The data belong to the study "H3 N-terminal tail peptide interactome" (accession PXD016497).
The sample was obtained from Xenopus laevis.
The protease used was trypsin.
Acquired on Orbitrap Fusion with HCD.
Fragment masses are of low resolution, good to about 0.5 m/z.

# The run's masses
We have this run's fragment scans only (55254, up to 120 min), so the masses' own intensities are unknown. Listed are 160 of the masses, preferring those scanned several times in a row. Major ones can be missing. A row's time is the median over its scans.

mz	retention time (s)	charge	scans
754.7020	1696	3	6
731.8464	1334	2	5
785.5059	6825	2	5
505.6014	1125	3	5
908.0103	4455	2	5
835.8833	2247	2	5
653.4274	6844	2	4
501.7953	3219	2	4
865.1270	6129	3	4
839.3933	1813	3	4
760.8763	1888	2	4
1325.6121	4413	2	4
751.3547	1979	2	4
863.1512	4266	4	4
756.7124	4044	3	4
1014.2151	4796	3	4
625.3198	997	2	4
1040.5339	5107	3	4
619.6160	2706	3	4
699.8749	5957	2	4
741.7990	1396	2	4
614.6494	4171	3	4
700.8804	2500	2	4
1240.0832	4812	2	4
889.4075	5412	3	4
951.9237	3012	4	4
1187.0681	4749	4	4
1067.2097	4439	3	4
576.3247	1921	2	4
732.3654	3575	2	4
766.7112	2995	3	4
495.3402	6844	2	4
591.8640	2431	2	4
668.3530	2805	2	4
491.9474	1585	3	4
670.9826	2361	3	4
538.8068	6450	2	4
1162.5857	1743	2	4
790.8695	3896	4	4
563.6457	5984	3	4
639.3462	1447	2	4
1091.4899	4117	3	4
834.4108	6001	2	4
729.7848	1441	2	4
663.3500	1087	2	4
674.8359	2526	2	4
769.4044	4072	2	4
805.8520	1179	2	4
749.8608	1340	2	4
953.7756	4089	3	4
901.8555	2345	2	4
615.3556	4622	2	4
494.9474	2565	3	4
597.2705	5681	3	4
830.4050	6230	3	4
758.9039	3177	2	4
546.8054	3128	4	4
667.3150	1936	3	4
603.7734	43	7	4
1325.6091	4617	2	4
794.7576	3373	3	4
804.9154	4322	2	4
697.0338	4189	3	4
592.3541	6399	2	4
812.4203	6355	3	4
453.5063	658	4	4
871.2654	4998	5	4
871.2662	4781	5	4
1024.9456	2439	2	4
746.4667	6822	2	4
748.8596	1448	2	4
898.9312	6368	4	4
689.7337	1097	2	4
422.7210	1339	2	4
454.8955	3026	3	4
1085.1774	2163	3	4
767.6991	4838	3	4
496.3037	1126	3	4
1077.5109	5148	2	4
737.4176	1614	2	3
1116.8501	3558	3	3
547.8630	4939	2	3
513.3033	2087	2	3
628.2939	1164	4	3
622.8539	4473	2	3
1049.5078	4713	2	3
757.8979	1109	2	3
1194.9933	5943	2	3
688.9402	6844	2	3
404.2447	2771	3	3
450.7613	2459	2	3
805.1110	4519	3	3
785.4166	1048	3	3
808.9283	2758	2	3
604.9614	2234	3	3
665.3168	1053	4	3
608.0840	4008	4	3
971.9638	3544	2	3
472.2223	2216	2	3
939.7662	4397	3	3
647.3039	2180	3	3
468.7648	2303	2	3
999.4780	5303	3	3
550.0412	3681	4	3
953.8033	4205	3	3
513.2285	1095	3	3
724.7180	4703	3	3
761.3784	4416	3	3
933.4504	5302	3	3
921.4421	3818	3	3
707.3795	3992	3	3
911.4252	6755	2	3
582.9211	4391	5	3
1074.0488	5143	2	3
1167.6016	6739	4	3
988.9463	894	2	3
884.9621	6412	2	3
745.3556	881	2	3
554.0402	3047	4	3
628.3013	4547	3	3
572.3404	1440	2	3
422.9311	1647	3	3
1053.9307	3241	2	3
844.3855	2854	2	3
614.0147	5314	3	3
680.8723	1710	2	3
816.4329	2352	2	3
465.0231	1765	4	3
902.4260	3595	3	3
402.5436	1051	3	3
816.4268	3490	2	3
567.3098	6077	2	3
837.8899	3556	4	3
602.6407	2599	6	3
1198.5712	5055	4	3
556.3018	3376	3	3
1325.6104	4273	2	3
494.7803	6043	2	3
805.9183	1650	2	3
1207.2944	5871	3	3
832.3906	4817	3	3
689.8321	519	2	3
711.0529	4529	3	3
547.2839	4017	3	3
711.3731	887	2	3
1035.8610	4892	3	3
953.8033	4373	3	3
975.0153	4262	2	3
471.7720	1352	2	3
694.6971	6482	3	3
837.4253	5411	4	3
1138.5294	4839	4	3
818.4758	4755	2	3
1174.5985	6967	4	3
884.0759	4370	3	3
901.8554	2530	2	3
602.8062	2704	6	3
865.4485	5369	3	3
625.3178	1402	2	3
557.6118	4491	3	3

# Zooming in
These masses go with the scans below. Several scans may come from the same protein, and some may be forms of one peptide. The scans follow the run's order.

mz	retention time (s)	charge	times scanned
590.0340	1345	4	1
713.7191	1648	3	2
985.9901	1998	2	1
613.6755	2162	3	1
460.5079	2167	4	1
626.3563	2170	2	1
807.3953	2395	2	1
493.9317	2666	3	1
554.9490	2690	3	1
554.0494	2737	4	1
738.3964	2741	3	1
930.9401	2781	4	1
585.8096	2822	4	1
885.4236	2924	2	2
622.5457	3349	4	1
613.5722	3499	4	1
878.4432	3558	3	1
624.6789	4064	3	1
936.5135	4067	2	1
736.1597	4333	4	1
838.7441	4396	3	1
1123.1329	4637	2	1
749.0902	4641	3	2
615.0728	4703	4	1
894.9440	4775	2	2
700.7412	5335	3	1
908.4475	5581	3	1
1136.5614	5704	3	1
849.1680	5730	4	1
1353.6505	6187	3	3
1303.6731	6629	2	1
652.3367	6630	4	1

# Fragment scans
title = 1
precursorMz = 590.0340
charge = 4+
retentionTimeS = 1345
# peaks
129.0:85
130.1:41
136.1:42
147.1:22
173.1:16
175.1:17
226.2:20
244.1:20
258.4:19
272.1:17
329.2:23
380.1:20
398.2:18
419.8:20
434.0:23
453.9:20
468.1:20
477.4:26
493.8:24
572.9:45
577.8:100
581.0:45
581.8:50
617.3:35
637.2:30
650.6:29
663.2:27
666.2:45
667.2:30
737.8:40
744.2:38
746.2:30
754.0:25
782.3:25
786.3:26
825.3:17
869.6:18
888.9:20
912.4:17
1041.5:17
Candidate: KGEAEFHLQNYSSAEESFRK
Confidence: good
Not ruled out: none in contention
Annotated peaks: y1 +K = 147.1, y5 = 666.2, y6++ +E = 398.2, y8++ +SA = 477.4, y19+++ = 744.2, b5++ = 258.4, b8 +FHL = 912.4, b10++ +QN = 577.8, b13++ +YSS = 746.2, y1-H2O = 129.0, b7-NH3 or b14++ = 782.3, Y immonium = 136.1

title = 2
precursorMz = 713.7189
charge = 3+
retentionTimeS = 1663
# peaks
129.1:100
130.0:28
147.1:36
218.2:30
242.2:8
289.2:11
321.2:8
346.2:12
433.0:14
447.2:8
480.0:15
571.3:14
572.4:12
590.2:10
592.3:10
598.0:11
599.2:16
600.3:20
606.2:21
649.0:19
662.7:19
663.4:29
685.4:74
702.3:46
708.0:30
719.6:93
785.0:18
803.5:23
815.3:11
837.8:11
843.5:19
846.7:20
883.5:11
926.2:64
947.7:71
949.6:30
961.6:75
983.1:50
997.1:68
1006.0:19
Candidate: LWRDGRGAGQNIIPASTGAAK
Confidence: firm
Not ruled out: none in contention
Annotated peaks: y1 +K = 147.1, y2 +A = 218.2, y3 +A = 289.2, y4 +G = 346.2, y5 +T = 447.2, y8 +PAS = 702.3, y9 +I = 815.3, y17++ = 785.0, b4 = 571.3, b11++ = 606.2, b12++ +I = 662.7, b13++ +I = 719.6, b13+++ = 480.0, b15++ +PA = 803.5, b16++ +S = 846.7, b18++ +TG = 926.2, b19++ +A = 961.6, b20++ +A = 997.1, y1-H2O = 129.1, y8-NH3 = 685.4, a5 = 600.3, parent-H2O+++ = 708.0

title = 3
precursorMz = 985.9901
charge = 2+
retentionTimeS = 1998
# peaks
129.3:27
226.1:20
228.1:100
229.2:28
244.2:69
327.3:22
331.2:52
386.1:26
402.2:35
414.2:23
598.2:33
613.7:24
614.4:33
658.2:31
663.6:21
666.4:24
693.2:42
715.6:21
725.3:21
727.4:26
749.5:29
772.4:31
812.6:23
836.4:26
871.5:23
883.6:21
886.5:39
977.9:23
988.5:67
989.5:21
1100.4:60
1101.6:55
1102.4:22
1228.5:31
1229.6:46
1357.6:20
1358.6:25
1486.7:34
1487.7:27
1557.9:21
Candidate: LNVSAEEQLTNNQQASPK
Confidence: firm
Not ruled out: none in contention
Annotated peaks: y2 +PK = 244.2, y3 +S = 331.2, y4 +A = 402.2, y6 +QQ = 658.2, y7 +N = 772.4, y8 +N = 886.5, y10 +LT = 1100.4, y11 +Q = 1228.5, y12 +E = 1357.6, y13 +E = 1486.7, y14 +A = 1557.9, b2 +LN = 228.1, b3 +V = 327.3, b4 +S = 414.2, b6 +AE = 614.4, b8 +EQ = 871.5, y1-H2O = 129.3, y2-H2O = 226.1, b7-H2O = 725.3, a4 = 386.1, parent-NH3++ = 977.9, y13 isotope = 1487.7

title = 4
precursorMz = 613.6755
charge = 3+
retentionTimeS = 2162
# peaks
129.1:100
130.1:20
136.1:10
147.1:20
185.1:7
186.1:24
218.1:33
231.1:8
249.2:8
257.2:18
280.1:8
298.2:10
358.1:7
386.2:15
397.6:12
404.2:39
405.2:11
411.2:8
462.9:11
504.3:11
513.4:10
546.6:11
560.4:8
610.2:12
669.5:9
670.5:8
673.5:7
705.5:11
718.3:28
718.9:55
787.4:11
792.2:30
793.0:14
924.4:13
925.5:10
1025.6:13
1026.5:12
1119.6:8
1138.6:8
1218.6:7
Candidate: AGKFPSLLTHNENLVAK
Confidence: firm
Not ruled out: none in contention
Annotated peaks: y1 +K = 147.1, y2 +A = 218.1, y6 = 673.5, y7 +N = 787.4, y8 +H = 924.4, y8++ = 462.9, y9 +T = 1025.6, y9++ = 513.4, y10 +L = 1138.6, y13++ +PSL = 718.3, y14++ +F = 792.2, b3 +AGK = 257.2, b4 +F = 404.2, b13++ = 705.5, y9-H2O++ = 504.3, b4-H2O = 386.2, a6 = 560.4, b2 or y1-H2O = 129.1, b4 isotope = 405.2, y8 isotope = 925.5

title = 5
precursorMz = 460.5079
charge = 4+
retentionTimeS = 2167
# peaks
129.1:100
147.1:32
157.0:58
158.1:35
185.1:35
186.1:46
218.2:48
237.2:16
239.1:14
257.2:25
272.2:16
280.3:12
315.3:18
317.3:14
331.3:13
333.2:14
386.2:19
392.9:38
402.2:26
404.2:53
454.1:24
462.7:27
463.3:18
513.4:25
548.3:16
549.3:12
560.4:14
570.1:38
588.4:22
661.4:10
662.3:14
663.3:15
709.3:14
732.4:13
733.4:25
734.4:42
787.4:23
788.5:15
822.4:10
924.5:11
Same neutral mass as scan 4, at another charge and at about the same time. Shared peaks include scan 4's b3, b4, y1, y2, y7, y8, y8++ and y9++.
Candidate: AGKFPSLLTHNENLVAK
Confidence: firm
Not ruled out: none in contention
Annotated peaks: y1 +K = 147.1, y2 +A = 218.2, y3 +V = 317.3, y7 = 787.4, y8 +H = 924.5, y8++ = 462.7, y9++ +T = 513.4, y10++ +L = 570.1, b3 +AGK = 257.2, b4 +F = 404.2, b6 +PS = 588.4, b3-H2O = 239.1, b4-H2O = 386.2, a6 = 560.4

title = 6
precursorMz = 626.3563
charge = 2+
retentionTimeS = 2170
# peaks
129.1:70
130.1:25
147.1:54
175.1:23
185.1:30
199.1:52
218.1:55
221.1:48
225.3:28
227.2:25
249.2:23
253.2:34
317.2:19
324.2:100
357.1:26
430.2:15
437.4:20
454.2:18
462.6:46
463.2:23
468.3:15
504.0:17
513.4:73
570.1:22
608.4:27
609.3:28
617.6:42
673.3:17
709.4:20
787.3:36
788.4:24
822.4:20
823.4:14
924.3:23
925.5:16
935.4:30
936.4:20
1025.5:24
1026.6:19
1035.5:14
Relative to scan 5, the neutral mass is about 587.30 Da lighter. The peaks in common include that scan's y1, y2, y3, y7, y8, y8++, y9++ and y10++.
Candidate: LLTHNENLVAK
Confidence: firm
Not ruled out: none in contention
Annotated peaks: y1 +K = 147.1, y2 +A = 218.1, y3 +V = 317.2, y4 +L = 430.2, y6 +EN = 673.3, y7 +N = 787.3, y8 +H = 924.3, y8++ = 462.6, y9 +T = 1025.5, y9++ = 513.4, y10++ +L = 570.1, b2 +LL = 227.2, b7 = 822.4, b8 +L = 935.4, b8++ = 468.3, y1-H2O = 129.1, a2 = 199.1, parent-H2O++ = 617.6, y8 isotope = 925.5, b8 isotope = 936.4, y9 isotope = 1026.6

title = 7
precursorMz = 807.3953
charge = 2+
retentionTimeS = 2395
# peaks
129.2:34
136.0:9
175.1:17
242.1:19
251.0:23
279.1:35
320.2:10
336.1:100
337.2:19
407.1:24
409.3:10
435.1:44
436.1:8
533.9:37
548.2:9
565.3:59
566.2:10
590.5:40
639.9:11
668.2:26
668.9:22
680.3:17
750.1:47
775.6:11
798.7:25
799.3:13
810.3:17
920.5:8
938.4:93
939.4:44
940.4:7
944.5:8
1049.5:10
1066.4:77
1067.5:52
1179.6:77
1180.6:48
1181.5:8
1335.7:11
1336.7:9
Candidate: DYGVLKEEDGVAYR
Confidence: firm
Not ruled out: none in contention
Annotated peaks: y1 +R = 175.1, y3 +AY = 409.3, y5 +GV = 565.3, y6 +D = 680.3, y8 +EE = 938.4, y9 +K = 1066.4, y9++ = 533.9, y10 +L = 1179.6, y10++ = 590.5, y11++ +V = 639.9, y12 +G = 1335.7, y12++ = 668.2, y13++ +Y = 750.1, b2 +DY = 279.1, b3 +G = 336.1, b4 +V = 435.1, b5 +L = 548.2, b9 = 1049.5, y2-H2O = 320.2, y8-H2O = 920.5, a2 = 251.0, a4 = 407.1, parent-H2O++ = 798.7, parent-NH3++ = 799.3, Y immonium = 136.0, b4 isotope = 436.1, y5 isotope = 566.2, y8 isotope = 939.4, y9 isotope = 1067.5, y10 isotope = 1180.6, y12 isotope = 1336.7

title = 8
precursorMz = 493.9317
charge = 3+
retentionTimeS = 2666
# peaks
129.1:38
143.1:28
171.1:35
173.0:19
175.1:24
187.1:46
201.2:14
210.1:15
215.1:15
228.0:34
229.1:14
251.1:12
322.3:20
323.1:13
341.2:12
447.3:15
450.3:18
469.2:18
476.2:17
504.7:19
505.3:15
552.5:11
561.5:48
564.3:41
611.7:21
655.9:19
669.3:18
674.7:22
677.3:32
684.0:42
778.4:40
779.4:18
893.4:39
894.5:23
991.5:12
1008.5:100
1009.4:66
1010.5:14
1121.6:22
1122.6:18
Candidate: IGSTIDDTINKFR
Confidence: firm
Not ruled out: none in contention
Annotated peaks: y1 +R = 175.1, y2 +F = 322.3, y3 +K = 450.3, y4 +N = 564.3, y5 +I = 677.3, y6 +T = 778.4, y7 +D = 893.4, y7++ = 447.3, y8 +D = 1008.5, y8++ = 504.7, y9 +I = 1121.6, y9++ = 561.5, y10++ +T = 611.7, y12++ +GS = 684.0, b2 +IG = 171.1, y8-NH3 = 991.5, y9-H2O++ = 552.5, b4-H2O = 341.2, a2 = 143.1, y6 isotope = 779.4, y7 isotope = 894.5, y8 isotope = 1009.4, y9 isotope = 1122.6

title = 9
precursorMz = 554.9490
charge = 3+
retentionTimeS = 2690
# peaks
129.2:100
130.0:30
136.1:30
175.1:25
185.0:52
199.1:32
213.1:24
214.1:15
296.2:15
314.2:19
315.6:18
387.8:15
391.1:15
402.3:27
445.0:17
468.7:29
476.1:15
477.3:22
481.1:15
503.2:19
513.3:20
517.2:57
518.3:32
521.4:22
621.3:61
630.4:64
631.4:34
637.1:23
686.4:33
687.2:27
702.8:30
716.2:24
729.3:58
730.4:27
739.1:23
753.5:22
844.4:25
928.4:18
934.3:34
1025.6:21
Candidate: KEAEYPTDVLDQVR
Confidence: firm
Not ruled out: none in contention
Annotated peaks: y1 +R = 175.1, y3 +QV = 402.3, y5 +LD = 630.4, y5++ = 315.6, y6 +V = 729.3, y7 +D = 844.4, b5 = 621.3, b8 +PTD = 934.3, b12-H2O++ = 686.4, y4 or b9++ = 517.2, Y immonium = 136.1, y6 isotope = 730.4

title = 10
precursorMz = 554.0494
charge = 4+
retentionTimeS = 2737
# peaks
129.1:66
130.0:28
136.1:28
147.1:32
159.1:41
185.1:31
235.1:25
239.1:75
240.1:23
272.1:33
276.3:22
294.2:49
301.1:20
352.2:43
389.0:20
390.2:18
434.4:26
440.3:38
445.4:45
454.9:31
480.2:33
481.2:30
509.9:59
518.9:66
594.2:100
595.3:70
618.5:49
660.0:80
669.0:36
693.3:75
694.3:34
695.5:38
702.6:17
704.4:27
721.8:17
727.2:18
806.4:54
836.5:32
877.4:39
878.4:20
Candidate: THIGKPSPAFQATALVNGEFK
Confidence: firm
Not ruled out: none in contention
Annotated peaks: y1 +K = 147.1, y2 +F = 294.2, y4 +GE = 480.2, y5 +N = 594.2, y6 +V = 693.3, y7 +L = 806.4, y8 +A = 877.4, b2 +TH = 239.1, b3 +I = 352.2, b9++ = 445.4, b10++ +F = 518.9, b11+++ +Q = 389.0, b12++ +A = 618.5, b13++ +T = 669.0, y1-H2O = 129.1, b14++ or b7-NH3 = 704.4, y6 isotope = 694.3, y8 isotope = 878.4

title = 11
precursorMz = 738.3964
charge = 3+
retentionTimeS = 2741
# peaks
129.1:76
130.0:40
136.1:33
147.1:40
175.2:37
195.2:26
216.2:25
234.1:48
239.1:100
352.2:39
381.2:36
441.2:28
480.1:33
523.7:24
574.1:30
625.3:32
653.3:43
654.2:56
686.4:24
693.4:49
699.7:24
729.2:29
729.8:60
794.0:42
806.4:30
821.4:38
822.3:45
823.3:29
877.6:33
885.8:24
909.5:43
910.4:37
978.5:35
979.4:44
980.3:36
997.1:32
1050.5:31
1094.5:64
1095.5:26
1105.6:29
The same neutral mass as scan 10, in a different charge state and at about the same time. Shared peaks include scan 10's b2, b3, y1, y4, y6, y7 and y8.
Candidate: THIGKPSPAFQATALVNGEFK
Confidence: good
Not ruled out: none in contention
Annotated peaks: y1 +K = 147.1, y4 +GEF = 480.1, y6 +VN = 693.4, y7 +L = 806.4, y8 +A = 877.6, y9 +T = 978.5, b2 +TH = 239.1, b3 +I = 352.2, y1-H2O = 129.1

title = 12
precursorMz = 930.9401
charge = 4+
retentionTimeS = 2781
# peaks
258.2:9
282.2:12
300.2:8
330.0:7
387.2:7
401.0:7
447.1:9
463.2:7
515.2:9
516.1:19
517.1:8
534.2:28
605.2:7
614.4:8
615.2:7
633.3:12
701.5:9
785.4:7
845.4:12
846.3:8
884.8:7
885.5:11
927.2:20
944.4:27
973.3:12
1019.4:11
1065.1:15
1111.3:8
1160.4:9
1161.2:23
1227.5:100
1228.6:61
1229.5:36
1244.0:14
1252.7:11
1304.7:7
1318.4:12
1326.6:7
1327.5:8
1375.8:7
Candidate: LASEQHAEEEEDFAKERYGVPSMIQSQDKPDR selected as M+1
Confidence: good
Not ruled out: none in contention
Annotated peaks: y3 +PDR = 387.2, y4 +K = 515.2, y4++ = 258.2, y7 +SQD = 845.4, y8 +Q = 973.3, y11 +SMI = 1304.7, y12++ +P = 701.5, b4 = 401.0, b20++ = 1160.4, y7 isotope = 846.3

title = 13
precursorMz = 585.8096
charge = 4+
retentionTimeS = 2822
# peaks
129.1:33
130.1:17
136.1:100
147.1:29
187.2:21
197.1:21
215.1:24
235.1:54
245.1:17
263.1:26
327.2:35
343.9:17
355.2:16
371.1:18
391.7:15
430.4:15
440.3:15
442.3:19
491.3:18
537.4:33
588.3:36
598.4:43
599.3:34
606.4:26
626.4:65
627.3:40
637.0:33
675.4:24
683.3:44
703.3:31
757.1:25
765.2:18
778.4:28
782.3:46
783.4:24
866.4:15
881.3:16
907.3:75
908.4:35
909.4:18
Candidate: RVVISAPSADAPM[Oxidation]FVVGVNHEK selected as M+1
Confidence: firm
Not ruled out: none in contention
Annotated peaks: y1 +K = 147.1, y6 = 683.3, y7 +V = 782.3, y7++ = 391.7, y10++ +M[Oxidation]FV = 588.3, y11++ +P = 637.0, b3 +RVV = 355.2, b4++ +I = 235.1, b18++ = 907.3, b5-H2O = 537.4, a3 = 327.2, a4 = 440.3, a1 or y1-H2O = 129.1, y5 or b6 = 626.4, y8 or b9 = 881.3, y7 isotope = 783.4

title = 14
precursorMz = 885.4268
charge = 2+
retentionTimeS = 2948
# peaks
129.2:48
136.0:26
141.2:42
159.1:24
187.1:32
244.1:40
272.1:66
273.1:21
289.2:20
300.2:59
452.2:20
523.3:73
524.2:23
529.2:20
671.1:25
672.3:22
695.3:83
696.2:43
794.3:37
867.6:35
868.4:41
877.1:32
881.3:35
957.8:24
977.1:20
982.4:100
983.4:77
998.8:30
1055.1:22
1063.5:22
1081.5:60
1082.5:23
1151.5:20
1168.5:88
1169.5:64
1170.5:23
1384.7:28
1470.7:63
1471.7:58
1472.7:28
Candidate: LWSSQSVTSVGDAYNR
Confidence: firm
Not ruled out: none in contention
Annotated peaks: y2 +NR = 289.2, y3 +Y = 452.2, y4 +A = 523.3, y6 +GD = 695.3, y7 +V = 794.3, y8 +S = 881.3, y9 +T = 982.4, y10 +V = 1081.5, y11 +S = 1168.5, y14 +SSQ = 1470.7, b2 +LW = 300.2, y10-H2O = 1063.5, y11-NH3 = 1151.5, b6-H2O = 671.1, b6-NH3 = 672.3, a2 = 272.1, Y immonium = 136.0, W immonium = 159.1, y4 isotope = 524.2, y6 isotope = 696.2, y9 isotope = 983.4, y10 isotope = 1082.5, y11 isotope = 1169.5, y14 isotope = 1471.7

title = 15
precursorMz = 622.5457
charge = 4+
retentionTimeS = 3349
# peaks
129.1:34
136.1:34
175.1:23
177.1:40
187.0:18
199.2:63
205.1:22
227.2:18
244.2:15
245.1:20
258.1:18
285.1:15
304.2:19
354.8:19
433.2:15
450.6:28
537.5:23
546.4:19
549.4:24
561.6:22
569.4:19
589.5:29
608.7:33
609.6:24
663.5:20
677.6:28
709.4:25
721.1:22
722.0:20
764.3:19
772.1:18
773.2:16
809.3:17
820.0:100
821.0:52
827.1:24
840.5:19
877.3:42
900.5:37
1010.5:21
Candidate: GFGFVTYSSTDEVDAAMTARPHK
Confidence: firm
Not ruled out: none in contention
Annotated peaks: y4 = 537.5, y5 +A = 608.7, y6 +T = 709.4, y7 +M = 840.5, y10++ +DAA = 549.4, y12++ +EV = 663.5, y13++ +D = 721.1, b2 +GF = 205.1, y1-H2O = 129.1, b3-H2O = 244.2, a2 = 177.1, Y immonium = 136.1

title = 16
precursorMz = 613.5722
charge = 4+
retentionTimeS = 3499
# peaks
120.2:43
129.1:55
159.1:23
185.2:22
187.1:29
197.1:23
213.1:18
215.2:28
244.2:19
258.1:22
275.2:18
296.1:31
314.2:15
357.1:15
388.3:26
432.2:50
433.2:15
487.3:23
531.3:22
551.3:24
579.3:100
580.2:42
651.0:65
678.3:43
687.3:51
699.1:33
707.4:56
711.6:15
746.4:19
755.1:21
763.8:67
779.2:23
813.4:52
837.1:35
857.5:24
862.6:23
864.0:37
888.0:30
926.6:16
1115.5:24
Candidate: RGFAFVTFEDHDSVDKIVIQK
Confidence: firm
Not ruled out: none in contention
Annotated peaks: y2 +QK = 275.2, y3 +I = 388.3, y4 +V = 487.3, y4++ = 244.2, y12++ = 699.1, y13++ +E = 763.8, y14++ +F = 837.1, b4 = 432.2, b5 +F = 579.3, b6 +V = 678.3, b12++ = 711.6, b15++ +SVD = 862.6, y2-NH3 = 258.1, b2-NH3 = 197.1, b13-H2O++ = 746.4, a1 = 129.1, a5 = 551.3, b13++ or y13-NH3++ = 755.1, b16++ or b8 = 926.6, F immonium = 120.2, b4 isotope = 433.2, b5 isotope = 580.2

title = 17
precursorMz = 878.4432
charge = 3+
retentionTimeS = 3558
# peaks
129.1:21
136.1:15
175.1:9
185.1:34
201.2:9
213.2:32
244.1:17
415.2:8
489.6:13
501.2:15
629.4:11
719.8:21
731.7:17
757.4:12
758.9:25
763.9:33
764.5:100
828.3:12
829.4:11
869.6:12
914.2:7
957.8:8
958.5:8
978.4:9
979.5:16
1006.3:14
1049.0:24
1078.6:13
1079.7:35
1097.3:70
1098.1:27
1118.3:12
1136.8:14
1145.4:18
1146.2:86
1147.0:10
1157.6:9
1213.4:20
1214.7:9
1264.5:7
Candidate: VLMPPGGGSSFSFGVGEAQAQQPTRK
Confidence: good
Not ruled out: none in contention
Annotated peaks: y4 = 501.2, y5 +Q = 629.4, y6 +Q = 757.4, y7 +A = 828.3, y7++ = 415.2, y11 = 1213.4, y14++ +FGV = 758.9, y22++ = 1097.3, y22+++ = 731.7, y23++ +P = 1145.4, y23+++ = 764.5, b2 +VL = 213.2, b13 = 1264.5, a2 = 185.1

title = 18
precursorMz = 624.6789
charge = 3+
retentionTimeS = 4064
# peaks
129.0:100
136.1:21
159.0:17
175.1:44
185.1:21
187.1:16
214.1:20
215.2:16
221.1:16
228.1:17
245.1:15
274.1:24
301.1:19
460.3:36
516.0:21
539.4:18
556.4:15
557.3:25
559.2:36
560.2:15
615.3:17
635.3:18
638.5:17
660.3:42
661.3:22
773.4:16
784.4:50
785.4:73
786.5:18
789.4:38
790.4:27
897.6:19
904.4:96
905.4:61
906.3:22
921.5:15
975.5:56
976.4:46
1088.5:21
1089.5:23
Candidate: VKDLTVQIADETVWVR
Confidence: firm
Not ruled out: none in contention
Annotated peaks: y1 +R = 175.1, y2 +V = 274.1, y3 +W = 460.3, y4 +V = 559.2, y5 +T = 660.3, y6 +E = 789.4, y7 +D = 904.4, y8 +A = 975.5, y9 +I = 1088.5, b2 +VK = 228.1, b5 +DLT = 557.3, b7 +VQ = 784.4, b8 +I = 897.6, W immonium = 159.0, y4 isotope = 560.2, y5 isotope = 661.3, y7 isotope = 905.4

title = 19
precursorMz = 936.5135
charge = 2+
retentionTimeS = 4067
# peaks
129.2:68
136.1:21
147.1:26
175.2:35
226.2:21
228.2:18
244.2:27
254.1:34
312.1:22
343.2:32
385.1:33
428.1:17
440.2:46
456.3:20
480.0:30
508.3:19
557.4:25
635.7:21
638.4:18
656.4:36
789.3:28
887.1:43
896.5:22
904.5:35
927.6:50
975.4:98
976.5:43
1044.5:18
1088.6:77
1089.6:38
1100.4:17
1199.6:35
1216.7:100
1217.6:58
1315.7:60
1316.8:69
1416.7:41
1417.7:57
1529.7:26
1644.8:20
The same neutral mass as scan 18, in a different charge state and at about the same time. Shared peaks include that scan's b2, b5, y1, y6, y7, y8 and y9.
Candidate: VKDLTVQIADETVWVR
Confidence: firm
Not ruled out: none in contention
Annotated peaks: y1 +R = 175.2, y6 = 789.3, y7 +D = 904.5, y8 +A = 975.4, y9 +I = 1088.6, y10 +Q = 1216.7, y11 +V = 1315.7, y12 +T = 1416.7, y13 +L = 1529.7, y14 +D = 1644.8, y15++ +K = 887.1, b2 +VK = 228.2, b3 +D = 343.2, b4 +L = 456.3, b5 +T = 557.4, b6 +V = 656.4, y10-NH3 = 1199.6, b6-H2O = 638.4, parent-H2O++ = 927.6, y8 isotope = 976.5, y9 isotope = 1089.6, y10 isotope = 1217.6

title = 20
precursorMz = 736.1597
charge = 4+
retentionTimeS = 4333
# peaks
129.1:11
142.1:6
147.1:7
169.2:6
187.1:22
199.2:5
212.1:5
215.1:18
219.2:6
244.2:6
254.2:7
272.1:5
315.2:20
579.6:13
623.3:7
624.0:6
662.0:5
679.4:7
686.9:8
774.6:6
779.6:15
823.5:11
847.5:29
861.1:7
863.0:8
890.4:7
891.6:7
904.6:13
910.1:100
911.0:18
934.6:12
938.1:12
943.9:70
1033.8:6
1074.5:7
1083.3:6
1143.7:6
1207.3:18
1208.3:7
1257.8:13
Candidate: ITGMAFRVPTPNVSVVDLTCRLQKPAK
Confidence: firm
Not ruled out: none in contention
Annotated peaks: y1 +K = 147.1, y3 +PA = 315.2, y10++ = 579.6, y14++ = 779.6, y17++ +PNV = 934.6, y19++ +PT = 1033.8, y20++ +V = 1083.3, y21+++ +R = 774.6, y23+++ +AF = 847.5, y25+++ +GM = 910.1, y26+++ +T = 943.9, b2 +IT = 215.1, b3 +G = 272.1, b10 = 1074.5, y1-H2O = 129.1, b3-H2O = 254.2, a2 = 187.1, a3 = 244.2, a11 = 1143.7, y7-NH3 or y22+++ = 823.5

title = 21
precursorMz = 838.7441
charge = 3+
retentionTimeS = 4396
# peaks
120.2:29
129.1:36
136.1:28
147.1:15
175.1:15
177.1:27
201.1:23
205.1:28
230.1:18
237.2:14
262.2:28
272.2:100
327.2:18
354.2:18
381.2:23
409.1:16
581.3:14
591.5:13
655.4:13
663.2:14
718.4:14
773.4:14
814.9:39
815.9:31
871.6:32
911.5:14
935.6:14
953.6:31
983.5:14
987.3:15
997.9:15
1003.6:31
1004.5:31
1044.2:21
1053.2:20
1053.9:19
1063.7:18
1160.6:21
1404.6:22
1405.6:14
Candidate: GFGFVTYLSTDEVDAAMTARPHK selected as M+1
Confidence: good
Not ruled out: none in contention
Annotated peaks: y1 +K = 147.1, y3 +PH = 381.2, y8 = 911.5, y12++ = 663.2, y15++ +STD = 814.9, y16++ +L = 871.6, y18++ +TY = 1003.6, y19++ +V = 1053.2, b2 +GF = 205.1, b3 +G = 262.2, b4 +F = 409.1, b18++ = 953.6, y1-H2O = 129.1, y19-H2O++ = 1044.2, a2 = 177.1, a6 or y16+++ = 581.3, F immonium = 120.2, Y immonium = 136.1

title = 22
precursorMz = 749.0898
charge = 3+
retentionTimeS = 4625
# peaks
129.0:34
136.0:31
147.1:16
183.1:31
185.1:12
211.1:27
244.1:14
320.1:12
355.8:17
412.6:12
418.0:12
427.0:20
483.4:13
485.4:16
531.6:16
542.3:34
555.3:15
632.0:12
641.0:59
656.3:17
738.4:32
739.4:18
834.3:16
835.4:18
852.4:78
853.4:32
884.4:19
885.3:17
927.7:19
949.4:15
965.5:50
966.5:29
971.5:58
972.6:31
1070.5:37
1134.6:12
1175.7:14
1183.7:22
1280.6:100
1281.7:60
Candidate: KEGGLGPVNIPLVSDLTHSIAK
Confidence: firm
Not ruled out: none in contention
Annotated peaks: y1 +K = 147.1, y5 = 555.3, y6 +T = 656.3, y8 +DL = 884.4, y9 +S = 971.5, y10 +V = 1070.5, y11 +L = 1183.7, y12 +P = 1280.6, y12++ = 641.0, b6 = 542.3, b7++ +P = 320.1, b8 +V = 738.4, b9++ +N = 427.0, b10 +I = 965.5, b10++ = 483.4, b11++ +P = 531.6, b12 +L = 1175.7, y1-H2O = 129.0, y12-H2O++ = 632.0, b9-NH3 = 835.4, b9 or y16++ = 852.4, b8 isotope = 739.4, b10 isotope = 966.5, y9 isotope = 972.6, y12 isotope = 1281.7

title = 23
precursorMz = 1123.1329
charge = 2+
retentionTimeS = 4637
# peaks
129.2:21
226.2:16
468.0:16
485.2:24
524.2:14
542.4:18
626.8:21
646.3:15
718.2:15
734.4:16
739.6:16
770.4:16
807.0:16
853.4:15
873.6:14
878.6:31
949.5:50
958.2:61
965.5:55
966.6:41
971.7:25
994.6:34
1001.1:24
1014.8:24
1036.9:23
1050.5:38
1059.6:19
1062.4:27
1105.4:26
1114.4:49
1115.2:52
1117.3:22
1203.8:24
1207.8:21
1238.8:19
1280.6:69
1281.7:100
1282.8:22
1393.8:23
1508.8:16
The same neutral mass as scan 22, in a different charge state and at about the same time. Recurring here: that scan's b6, b10, y9 and y12.
Candidate: KEGGLGPVNIPLVSDLTHSIAK
Confidence: good
Not ruled out: none in contention
Annotated peaks: y9 = 971.7, y12 +PLV = 1280.6, y13 +I = 1393.8, y20++ = 994.6, b5 = 485.2, b6 +G = 542.4, b10 = 965.5, b19++ = 958.2, b20++ +I = 1014.8, b6-H2O = 524.2, b21++ or y21-H2O++ = 1050.5, parent-H2O++ = 1114.4, b10 isotope = 966.6

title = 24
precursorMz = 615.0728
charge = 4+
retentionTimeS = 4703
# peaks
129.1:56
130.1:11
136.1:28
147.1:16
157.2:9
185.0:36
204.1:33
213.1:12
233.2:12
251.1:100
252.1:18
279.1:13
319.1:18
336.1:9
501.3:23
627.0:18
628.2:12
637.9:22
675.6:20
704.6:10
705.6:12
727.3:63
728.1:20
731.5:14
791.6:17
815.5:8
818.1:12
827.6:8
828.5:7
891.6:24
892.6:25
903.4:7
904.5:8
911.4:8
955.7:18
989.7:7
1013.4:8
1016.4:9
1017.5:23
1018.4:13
Compared with scan 7, this peptide measures about 843.49 Da heavier. The peaks in common include scan 7's b2 and b3. Shifted by that mass, divided by the ion's charge: that scan's y9++ to 955.7 (y17++ here).
Candidate: DYGVLKEEDGVAYRGLFIIDGK
Confidence: firm
Not ruled out: none in contention
Annotated peaks: y1 +K = 147.1, y2 +G = 204.1, y3 +D = 319.1, y11++ = 627.0, y16++ = 891.6, y17++ +K = 955.7, y20+++ +GVL = 727.3, b2 +DY = 279.1, b3 +G = 336.1, b18++ = 1013.4, y1-H2O = 129.1, a2 = 251.1, y15-H2O++ or b15-H2O++ = 818.1, Y immonium = 136.1

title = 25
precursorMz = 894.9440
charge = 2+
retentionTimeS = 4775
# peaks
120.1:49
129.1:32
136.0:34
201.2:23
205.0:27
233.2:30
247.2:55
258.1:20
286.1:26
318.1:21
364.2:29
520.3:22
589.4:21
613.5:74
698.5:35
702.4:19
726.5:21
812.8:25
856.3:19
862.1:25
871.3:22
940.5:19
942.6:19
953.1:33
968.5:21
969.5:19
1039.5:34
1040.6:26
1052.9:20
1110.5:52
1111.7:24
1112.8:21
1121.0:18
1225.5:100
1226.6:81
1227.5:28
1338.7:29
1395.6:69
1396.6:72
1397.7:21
Candidate: ILHPQYSEAADLGFLD
Confidence: firm
Not ruled out: none in contention
Annotated peaks: y2 +LD = 247.2, b3 +ILH = 364.2, b5 +PQ = 589.4, b8 +YSE = 968.5, b9 +A = 1039.5, b9++ = 520.3, b10 +A = 1110.5, b11 +D = 1225.5, b11++ = 613.5, b12 +L = 1338.7, b13 +G = 1395.6, b13++ = 698.5, a8 = 940.5, F immonium = 120.1, Y immonium = 136.0, b9 isotope = 1040.6, b10 isotope = 1111.7, b11 isotope = 1226.6, b13 isotope = 1396.6

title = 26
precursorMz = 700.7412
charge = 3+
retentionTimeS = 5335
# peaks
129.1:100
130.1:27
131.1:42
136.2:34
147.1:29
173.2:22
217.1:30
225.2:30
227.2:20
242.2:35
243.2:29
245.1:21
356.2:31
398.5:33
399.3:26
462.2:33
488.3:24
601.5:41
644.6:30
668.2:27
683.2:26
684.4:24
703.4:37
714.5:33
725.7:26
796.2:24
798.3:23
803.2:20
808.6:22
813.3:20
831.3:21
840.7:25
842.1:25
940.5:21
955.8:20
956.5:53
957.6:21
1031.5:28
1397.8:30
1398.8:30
Candidate: LQSFKVPSSGINQILELVK
Confidence: firm
Not ruled out: none in contention
Annotated peaks: y1 +K = 147.1, y4 +ELV = 488.3, y5 +L = 601.5, y6 +I = 714.5, y8 +NQ = 956.5, y13 = 1397.8, y15++ +KV = 813.3, b2 +LQ = 242.2, b6 = 703.4, b10 = 1031.5, y1-H2O = 129.1, b2-NH3 = 225.2, b15-H2O++ or b15-NH3++ = 798.3, y8 isotope = 957.6, y13 isotope = 1398.8

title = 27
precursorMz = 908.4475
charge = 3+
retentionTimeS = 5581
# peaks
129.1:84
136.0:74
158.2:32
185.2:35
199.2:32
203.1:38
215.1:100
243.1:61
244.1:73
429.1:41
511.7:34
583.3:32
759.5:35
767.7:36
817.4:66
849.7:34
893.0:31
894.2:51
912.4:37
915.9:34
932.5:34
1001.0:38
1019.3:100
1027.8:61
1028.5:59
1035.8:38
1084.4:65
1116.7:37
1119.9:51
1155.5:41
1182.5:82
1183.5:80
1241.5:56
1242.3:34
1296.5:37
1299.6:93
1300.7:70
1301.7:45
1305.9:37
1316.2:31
Candidate: LEGDAALNQLFQQIYSDGNDEVKR
Confidence: firm
Not ruled out: none in contention
Annotated peaks: y7 = 817.4, y8 +D = 932.5, y10 +YS = 1182.5, y17++ = 1027.8, y18++ +L = 1084.4, y19++ +A = 1119.9, y22++ +GDA = 1241.5, y23++ +E = 1305.9, b2 +LE = 243.1, b9 = 912.4, a2 = 215.1, y20++ or b11-NH3 = 1155.5, Y immonium = 136.0

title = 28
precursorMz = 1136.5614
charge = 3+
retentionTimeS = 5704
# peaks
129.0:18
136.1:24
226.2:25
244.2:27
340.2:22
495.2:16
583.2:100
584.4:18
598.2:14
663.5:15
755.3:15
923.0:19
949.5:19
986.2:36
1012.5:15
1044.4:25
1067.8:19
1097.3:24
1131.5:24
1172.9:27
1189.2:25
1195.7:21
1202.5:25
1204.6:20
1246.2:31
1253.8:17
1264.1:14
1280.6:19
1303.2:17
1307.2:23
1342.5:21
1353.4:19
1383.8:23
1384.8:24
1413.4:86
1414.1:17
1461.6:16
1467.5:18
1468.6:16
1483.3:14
Candidate: YDTDFYILDKYPLAVRPFYTMPDPQNPK
Confidence: good
Not ruled out: none in contention
Annotated peaks: y2 +PK = 244.2, y5 +PQN = 583.2, y17++ = 986.2, y18++ +Y = 1067.8, y19++ +K = 1131.5, y20++ +D = 1189.2, y23++ +YIL = 1383.8, y23+++ = 923.0, b4 = 495.2, b21++ = 1307.2, b23++ +PD = 1413.4, b24++ +P = 1461.6, y1-H2O = 129.0, y2-H2O = 226.2, y3-H2O = 340.2, Y immonium = 136.1, y5 isotope = 584.4

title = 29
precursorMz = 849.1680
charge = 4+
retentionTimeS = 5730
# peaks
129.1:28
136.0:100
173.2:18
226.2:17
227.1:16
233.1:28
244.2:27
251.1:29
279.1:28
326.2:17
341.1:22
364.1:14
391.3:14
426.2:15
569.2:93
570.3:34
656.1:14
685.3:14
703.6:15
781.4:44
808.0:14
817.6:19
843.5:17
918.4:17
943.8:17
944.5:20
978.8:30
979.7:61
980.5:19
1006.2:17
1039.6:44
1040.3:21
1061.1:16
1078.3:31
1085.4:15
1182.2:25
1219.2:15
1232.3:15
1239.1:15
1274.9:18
Candidate: YDTDFYILDKYPLAVRPFYTMPDPNNPK
Confidence: good
Not ruled out: none in contention
Annotated peaks: y2 +PK = 244.2, y5 +PNN = 569.2, y7 +PD = 781.4, y7++ = 391.3, y21++ = 1239.1, y26+++ = 1039.6, b2 +YD = 279.1, b7 = 918.4, y1-H2O = 129.1, y2-H2O = 226.2, y3-NH3 = 341.1, a2 = 251.1, y20++ or b19-H2O++ = 1182.2, Y immonium = 136.0, y5 isotope = 570.3

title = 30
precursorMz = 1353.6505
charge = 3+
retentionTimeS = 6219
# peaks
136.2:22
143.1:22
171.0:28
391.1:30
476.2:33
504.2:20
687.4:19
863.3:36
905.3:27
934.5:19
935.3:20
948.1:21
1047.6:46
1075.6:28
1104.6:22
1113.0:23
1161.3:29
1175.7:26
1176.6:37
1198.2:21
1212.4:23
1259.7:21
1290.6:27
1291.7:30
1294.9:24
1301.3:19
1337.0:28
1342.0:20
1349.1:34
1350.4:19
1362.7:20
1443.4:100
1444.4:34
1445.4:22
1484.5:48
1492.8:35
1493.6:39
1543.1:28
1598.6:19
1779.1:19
Candidate: GILGYTQDQVVSTDFNGDTHSSIFDADAGIALNENFVK
Confidence: good
Not ruled out: none in contention
Annotated peaks: y7 = 863.3, y8 +A = 934.5, y9 +I = 1047.6, y10 +G = 1104.6, y11 +A = 1175.7, y12 +D = 1290.6, y22++ = 1161.3, y24++ +FN = 1291.7, y25++ +D = 1349.1, y27++ +ST = 1443.4, y28++ +V = 1492.8, y35+++ = 1259.7, b2 +GI = 171.0, b5 +LGY = 504.2, b13 = 1362.7, b31++ = 1598.6, a2 = 143.1, a5 = 476.2, Y immonium = 136.2

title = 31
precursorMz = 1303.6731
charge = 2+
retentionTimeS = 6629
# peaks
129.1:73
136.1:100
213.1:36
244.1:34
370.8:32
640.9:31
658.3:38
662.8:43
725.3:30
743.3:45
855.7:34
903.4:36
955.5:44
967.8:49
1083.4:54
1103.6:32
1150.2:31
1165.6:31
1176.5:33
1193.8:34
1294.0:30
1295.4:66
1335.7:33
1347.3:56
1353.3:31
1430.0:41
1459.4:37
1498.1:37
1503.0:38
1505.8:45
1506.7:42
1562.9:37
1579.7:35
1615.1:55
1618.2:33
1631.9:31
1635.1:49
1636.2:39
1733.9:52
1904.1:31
Candidate: VINDNFGIVEGLMTTVHAFTATQK
Confidence: good
Not ruled out: none in contention
Annotated peaks: y8 = 903.4, y10 +TV = 1103.6, y12 +MT = 1335.7, y14 +GL = 1505.8, y16 +VE = 1733.9, y18 +GI = 1904.1, y20++ +NF = 1083.4, b2 +VI = 213.1, y1-H2O = 129.1, b7-NH3 = 743.3, b9-NH3 = 955.5, y14 isotope = 1506.7

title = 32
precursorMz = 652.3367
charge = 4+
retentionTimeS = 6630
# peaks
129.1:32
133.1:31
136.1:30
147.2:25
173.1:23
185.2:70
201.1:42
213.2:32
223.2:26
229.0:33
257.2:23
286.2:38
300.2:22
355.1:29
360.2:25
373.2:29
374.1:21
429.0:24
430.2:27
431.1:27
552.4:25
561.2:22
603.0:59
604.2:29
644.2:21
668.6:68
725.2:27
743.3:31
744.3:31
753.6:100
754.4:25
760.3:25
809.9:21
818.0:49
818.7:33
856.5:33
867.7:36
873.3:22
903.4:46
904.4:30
Candidate: VINDNFGIVEGLMTTVHAFTATQK
Confidence: good
Not ruled out: none in contention
Annotated peaks: y1 +K = 147.2, y8 = 903.4, y10++ +TV = 552.4, y11++ +T = 603.0, y12++ +M = 668.6, y13++ +L = 725.2, y14++ +G = 753.6, y15++ +E = 818.0, y16++ +V = 867.7, b2 +VI = 213.2, b7 = 760.3, b8 +I = 873.3, y1-H2O = 129.1, y2-H2O = 257.2, y4-NH3 = 430.2, a2 = 185.2, b14-H2O++ or b7-NH3 = 743.3, y8 isotope = 904.4

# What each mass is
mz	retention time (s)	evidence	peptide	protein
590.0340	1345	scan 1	KGEAEFHLQNYSSAEESFRK	sugt1.L
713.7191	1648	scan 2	LWRDGRGAGQNIIPASTGAAK	gapdh
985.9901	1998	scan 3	LNVSAEEQLTNNQQASPK	sugt1.L
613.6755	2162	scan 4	AGKFPSLLTHNENLVAK	rpl10a
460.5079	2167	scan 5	AGKFPSLLTHNENLVAK	rpl10a
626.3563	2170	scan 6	LLTHNENLVAK	rpl10a
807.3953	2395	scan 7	DYGVLKEEDGVAYR	Peroxiredoxin-2 (A0A974HUI4)
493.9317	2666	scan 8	IGSTIDDTINKFR	clint1.S
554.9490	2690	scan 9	KEAEYPTDVLDQVR	sf3a1.L
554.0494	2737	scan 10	THIGKPSPAFQATALVNGEFK	Peroxiredoxin-2 (A0A974HUI4)
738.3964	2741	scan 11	THIGKPSPAFQATALVNGEFK	Peroxiredoxin-2 (A0A974HUI4)
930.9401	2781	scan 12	LASEQHAEEEEDFAKERYGVPSMIQSQDKPDR selected as M+1	a variant or close relative of dars1.L
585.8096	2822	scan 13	RVVISAPSADAPM[Oxidation]FVVGVNHEK selected as M+1	gapdh
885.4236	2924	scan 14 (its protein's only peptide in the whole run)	LWSSQSVTSVGDAYNR	Beta-hexosaminidase subunit beta (B0JZW3) (rests on one peptide)
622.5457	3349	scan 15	GFGFVTYSSTDEVDAAMTARPHK	a variant or close relative of hnrnpa1
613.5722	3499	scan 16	RGFAFVTFEDHDSVDKIVIQK	hnrnpa1
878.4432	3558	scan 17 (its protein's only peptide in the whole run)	VLMPPGGGSSFSFGVGEAQAQQPTRK	jpt1.S (rests on one peptide)
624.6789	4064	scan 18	VKDLTVQIADETVWVR	dars1.L
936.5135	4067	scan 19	VKDLTVQIADETVWVR	dars1.L
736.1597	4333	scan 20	ITGMAFRVPTPNVSVVDLTCRLQKPAK	gapdh
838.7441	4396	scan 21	GFGFVTYLSTDEVDAAMTARPHK selected as M+1	hnrnpa1
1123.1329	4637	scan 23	KEGGLGPVNIPLVSDLTHSIAK	Peroxiredoxin-2 (A0A974HUI4)
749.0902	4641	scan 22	KEGGLGPVNIPLVSDLTHSIAK	Peroxiredoxin-2 (A0A974HUI4)
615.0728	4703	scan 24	DYGVLKEEDGVAYRGLFIIDGK	Peroxiredoxin-2 (A0A974HUI4)
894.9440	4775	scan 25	ILHPQYSEAADLGFLD	ubl4a
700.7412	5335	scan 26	LQSFKVPSSGINQILELVK	prim2.S
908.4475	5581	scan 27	LEGDAALNQLFQQIYSDGNDEVKR	sugt1.L
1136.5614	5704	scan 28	YDTDFYILDKYPLAVRPFYTMPDPQNPK	dars1.L
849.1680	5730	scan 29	YDTDFYILDKYPLAVRPFYTMPDPNNPK	a variant or close relative of dars1.L
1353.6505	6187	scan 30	GILGYTQDQVVSTDFNGDTHSSIFDADAGIALNENFVK	gapdh
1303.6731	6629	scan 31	VINDNFGIVEGLMTTVHAFTATQK	gapdh
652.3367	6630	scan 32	VINDNFGIVEGLMTTVHAFTATQK	gapdh

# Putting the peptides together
- Scans 1, 3 and 27: 3 peptides of MGC79143 protein (sugt1.L, Q6IP01). These scans cover residues 80-99, 121-138 and 269-292 of its 331 residues.
- Scans 2, 13, 20, 30, 31 and 32: 5 peptides of Glyceraldehyde-3-phosphate dehydrogenase (gapdh, P51469). These scans cover residues 116-137, 161-184, 193-213, 226-252 and 270-307 of its 333 residues.
- Scans 4, 5 and 6: 2 peptides of Large ribosomal subunit protein uL1 (rpl10a, Q7ZYS8). These scans cover residues 131-147 of its 217 residues.
- Scans 7, 10, 11, 22, 23 and 24: 4 peptides of Peroxiredoxin-2 (XELAEV_18019080mg, A0A974HUI4). These scans cover residues 10-30 and 96-139 of its 202 residues.
- Scans 12, 18, 19, 28 and 29: 4 peptides of Aspartate--tRNA ligase, cytoplasmic (dars1.L, A0A8J0TR49) or of its close relatives.
- Scans 15, 16 and 21: 3 peptides of Heterogeneous nuclear ribonucleoproteins A1 homolog (hnrnpa1, P17130) or of its close relatives.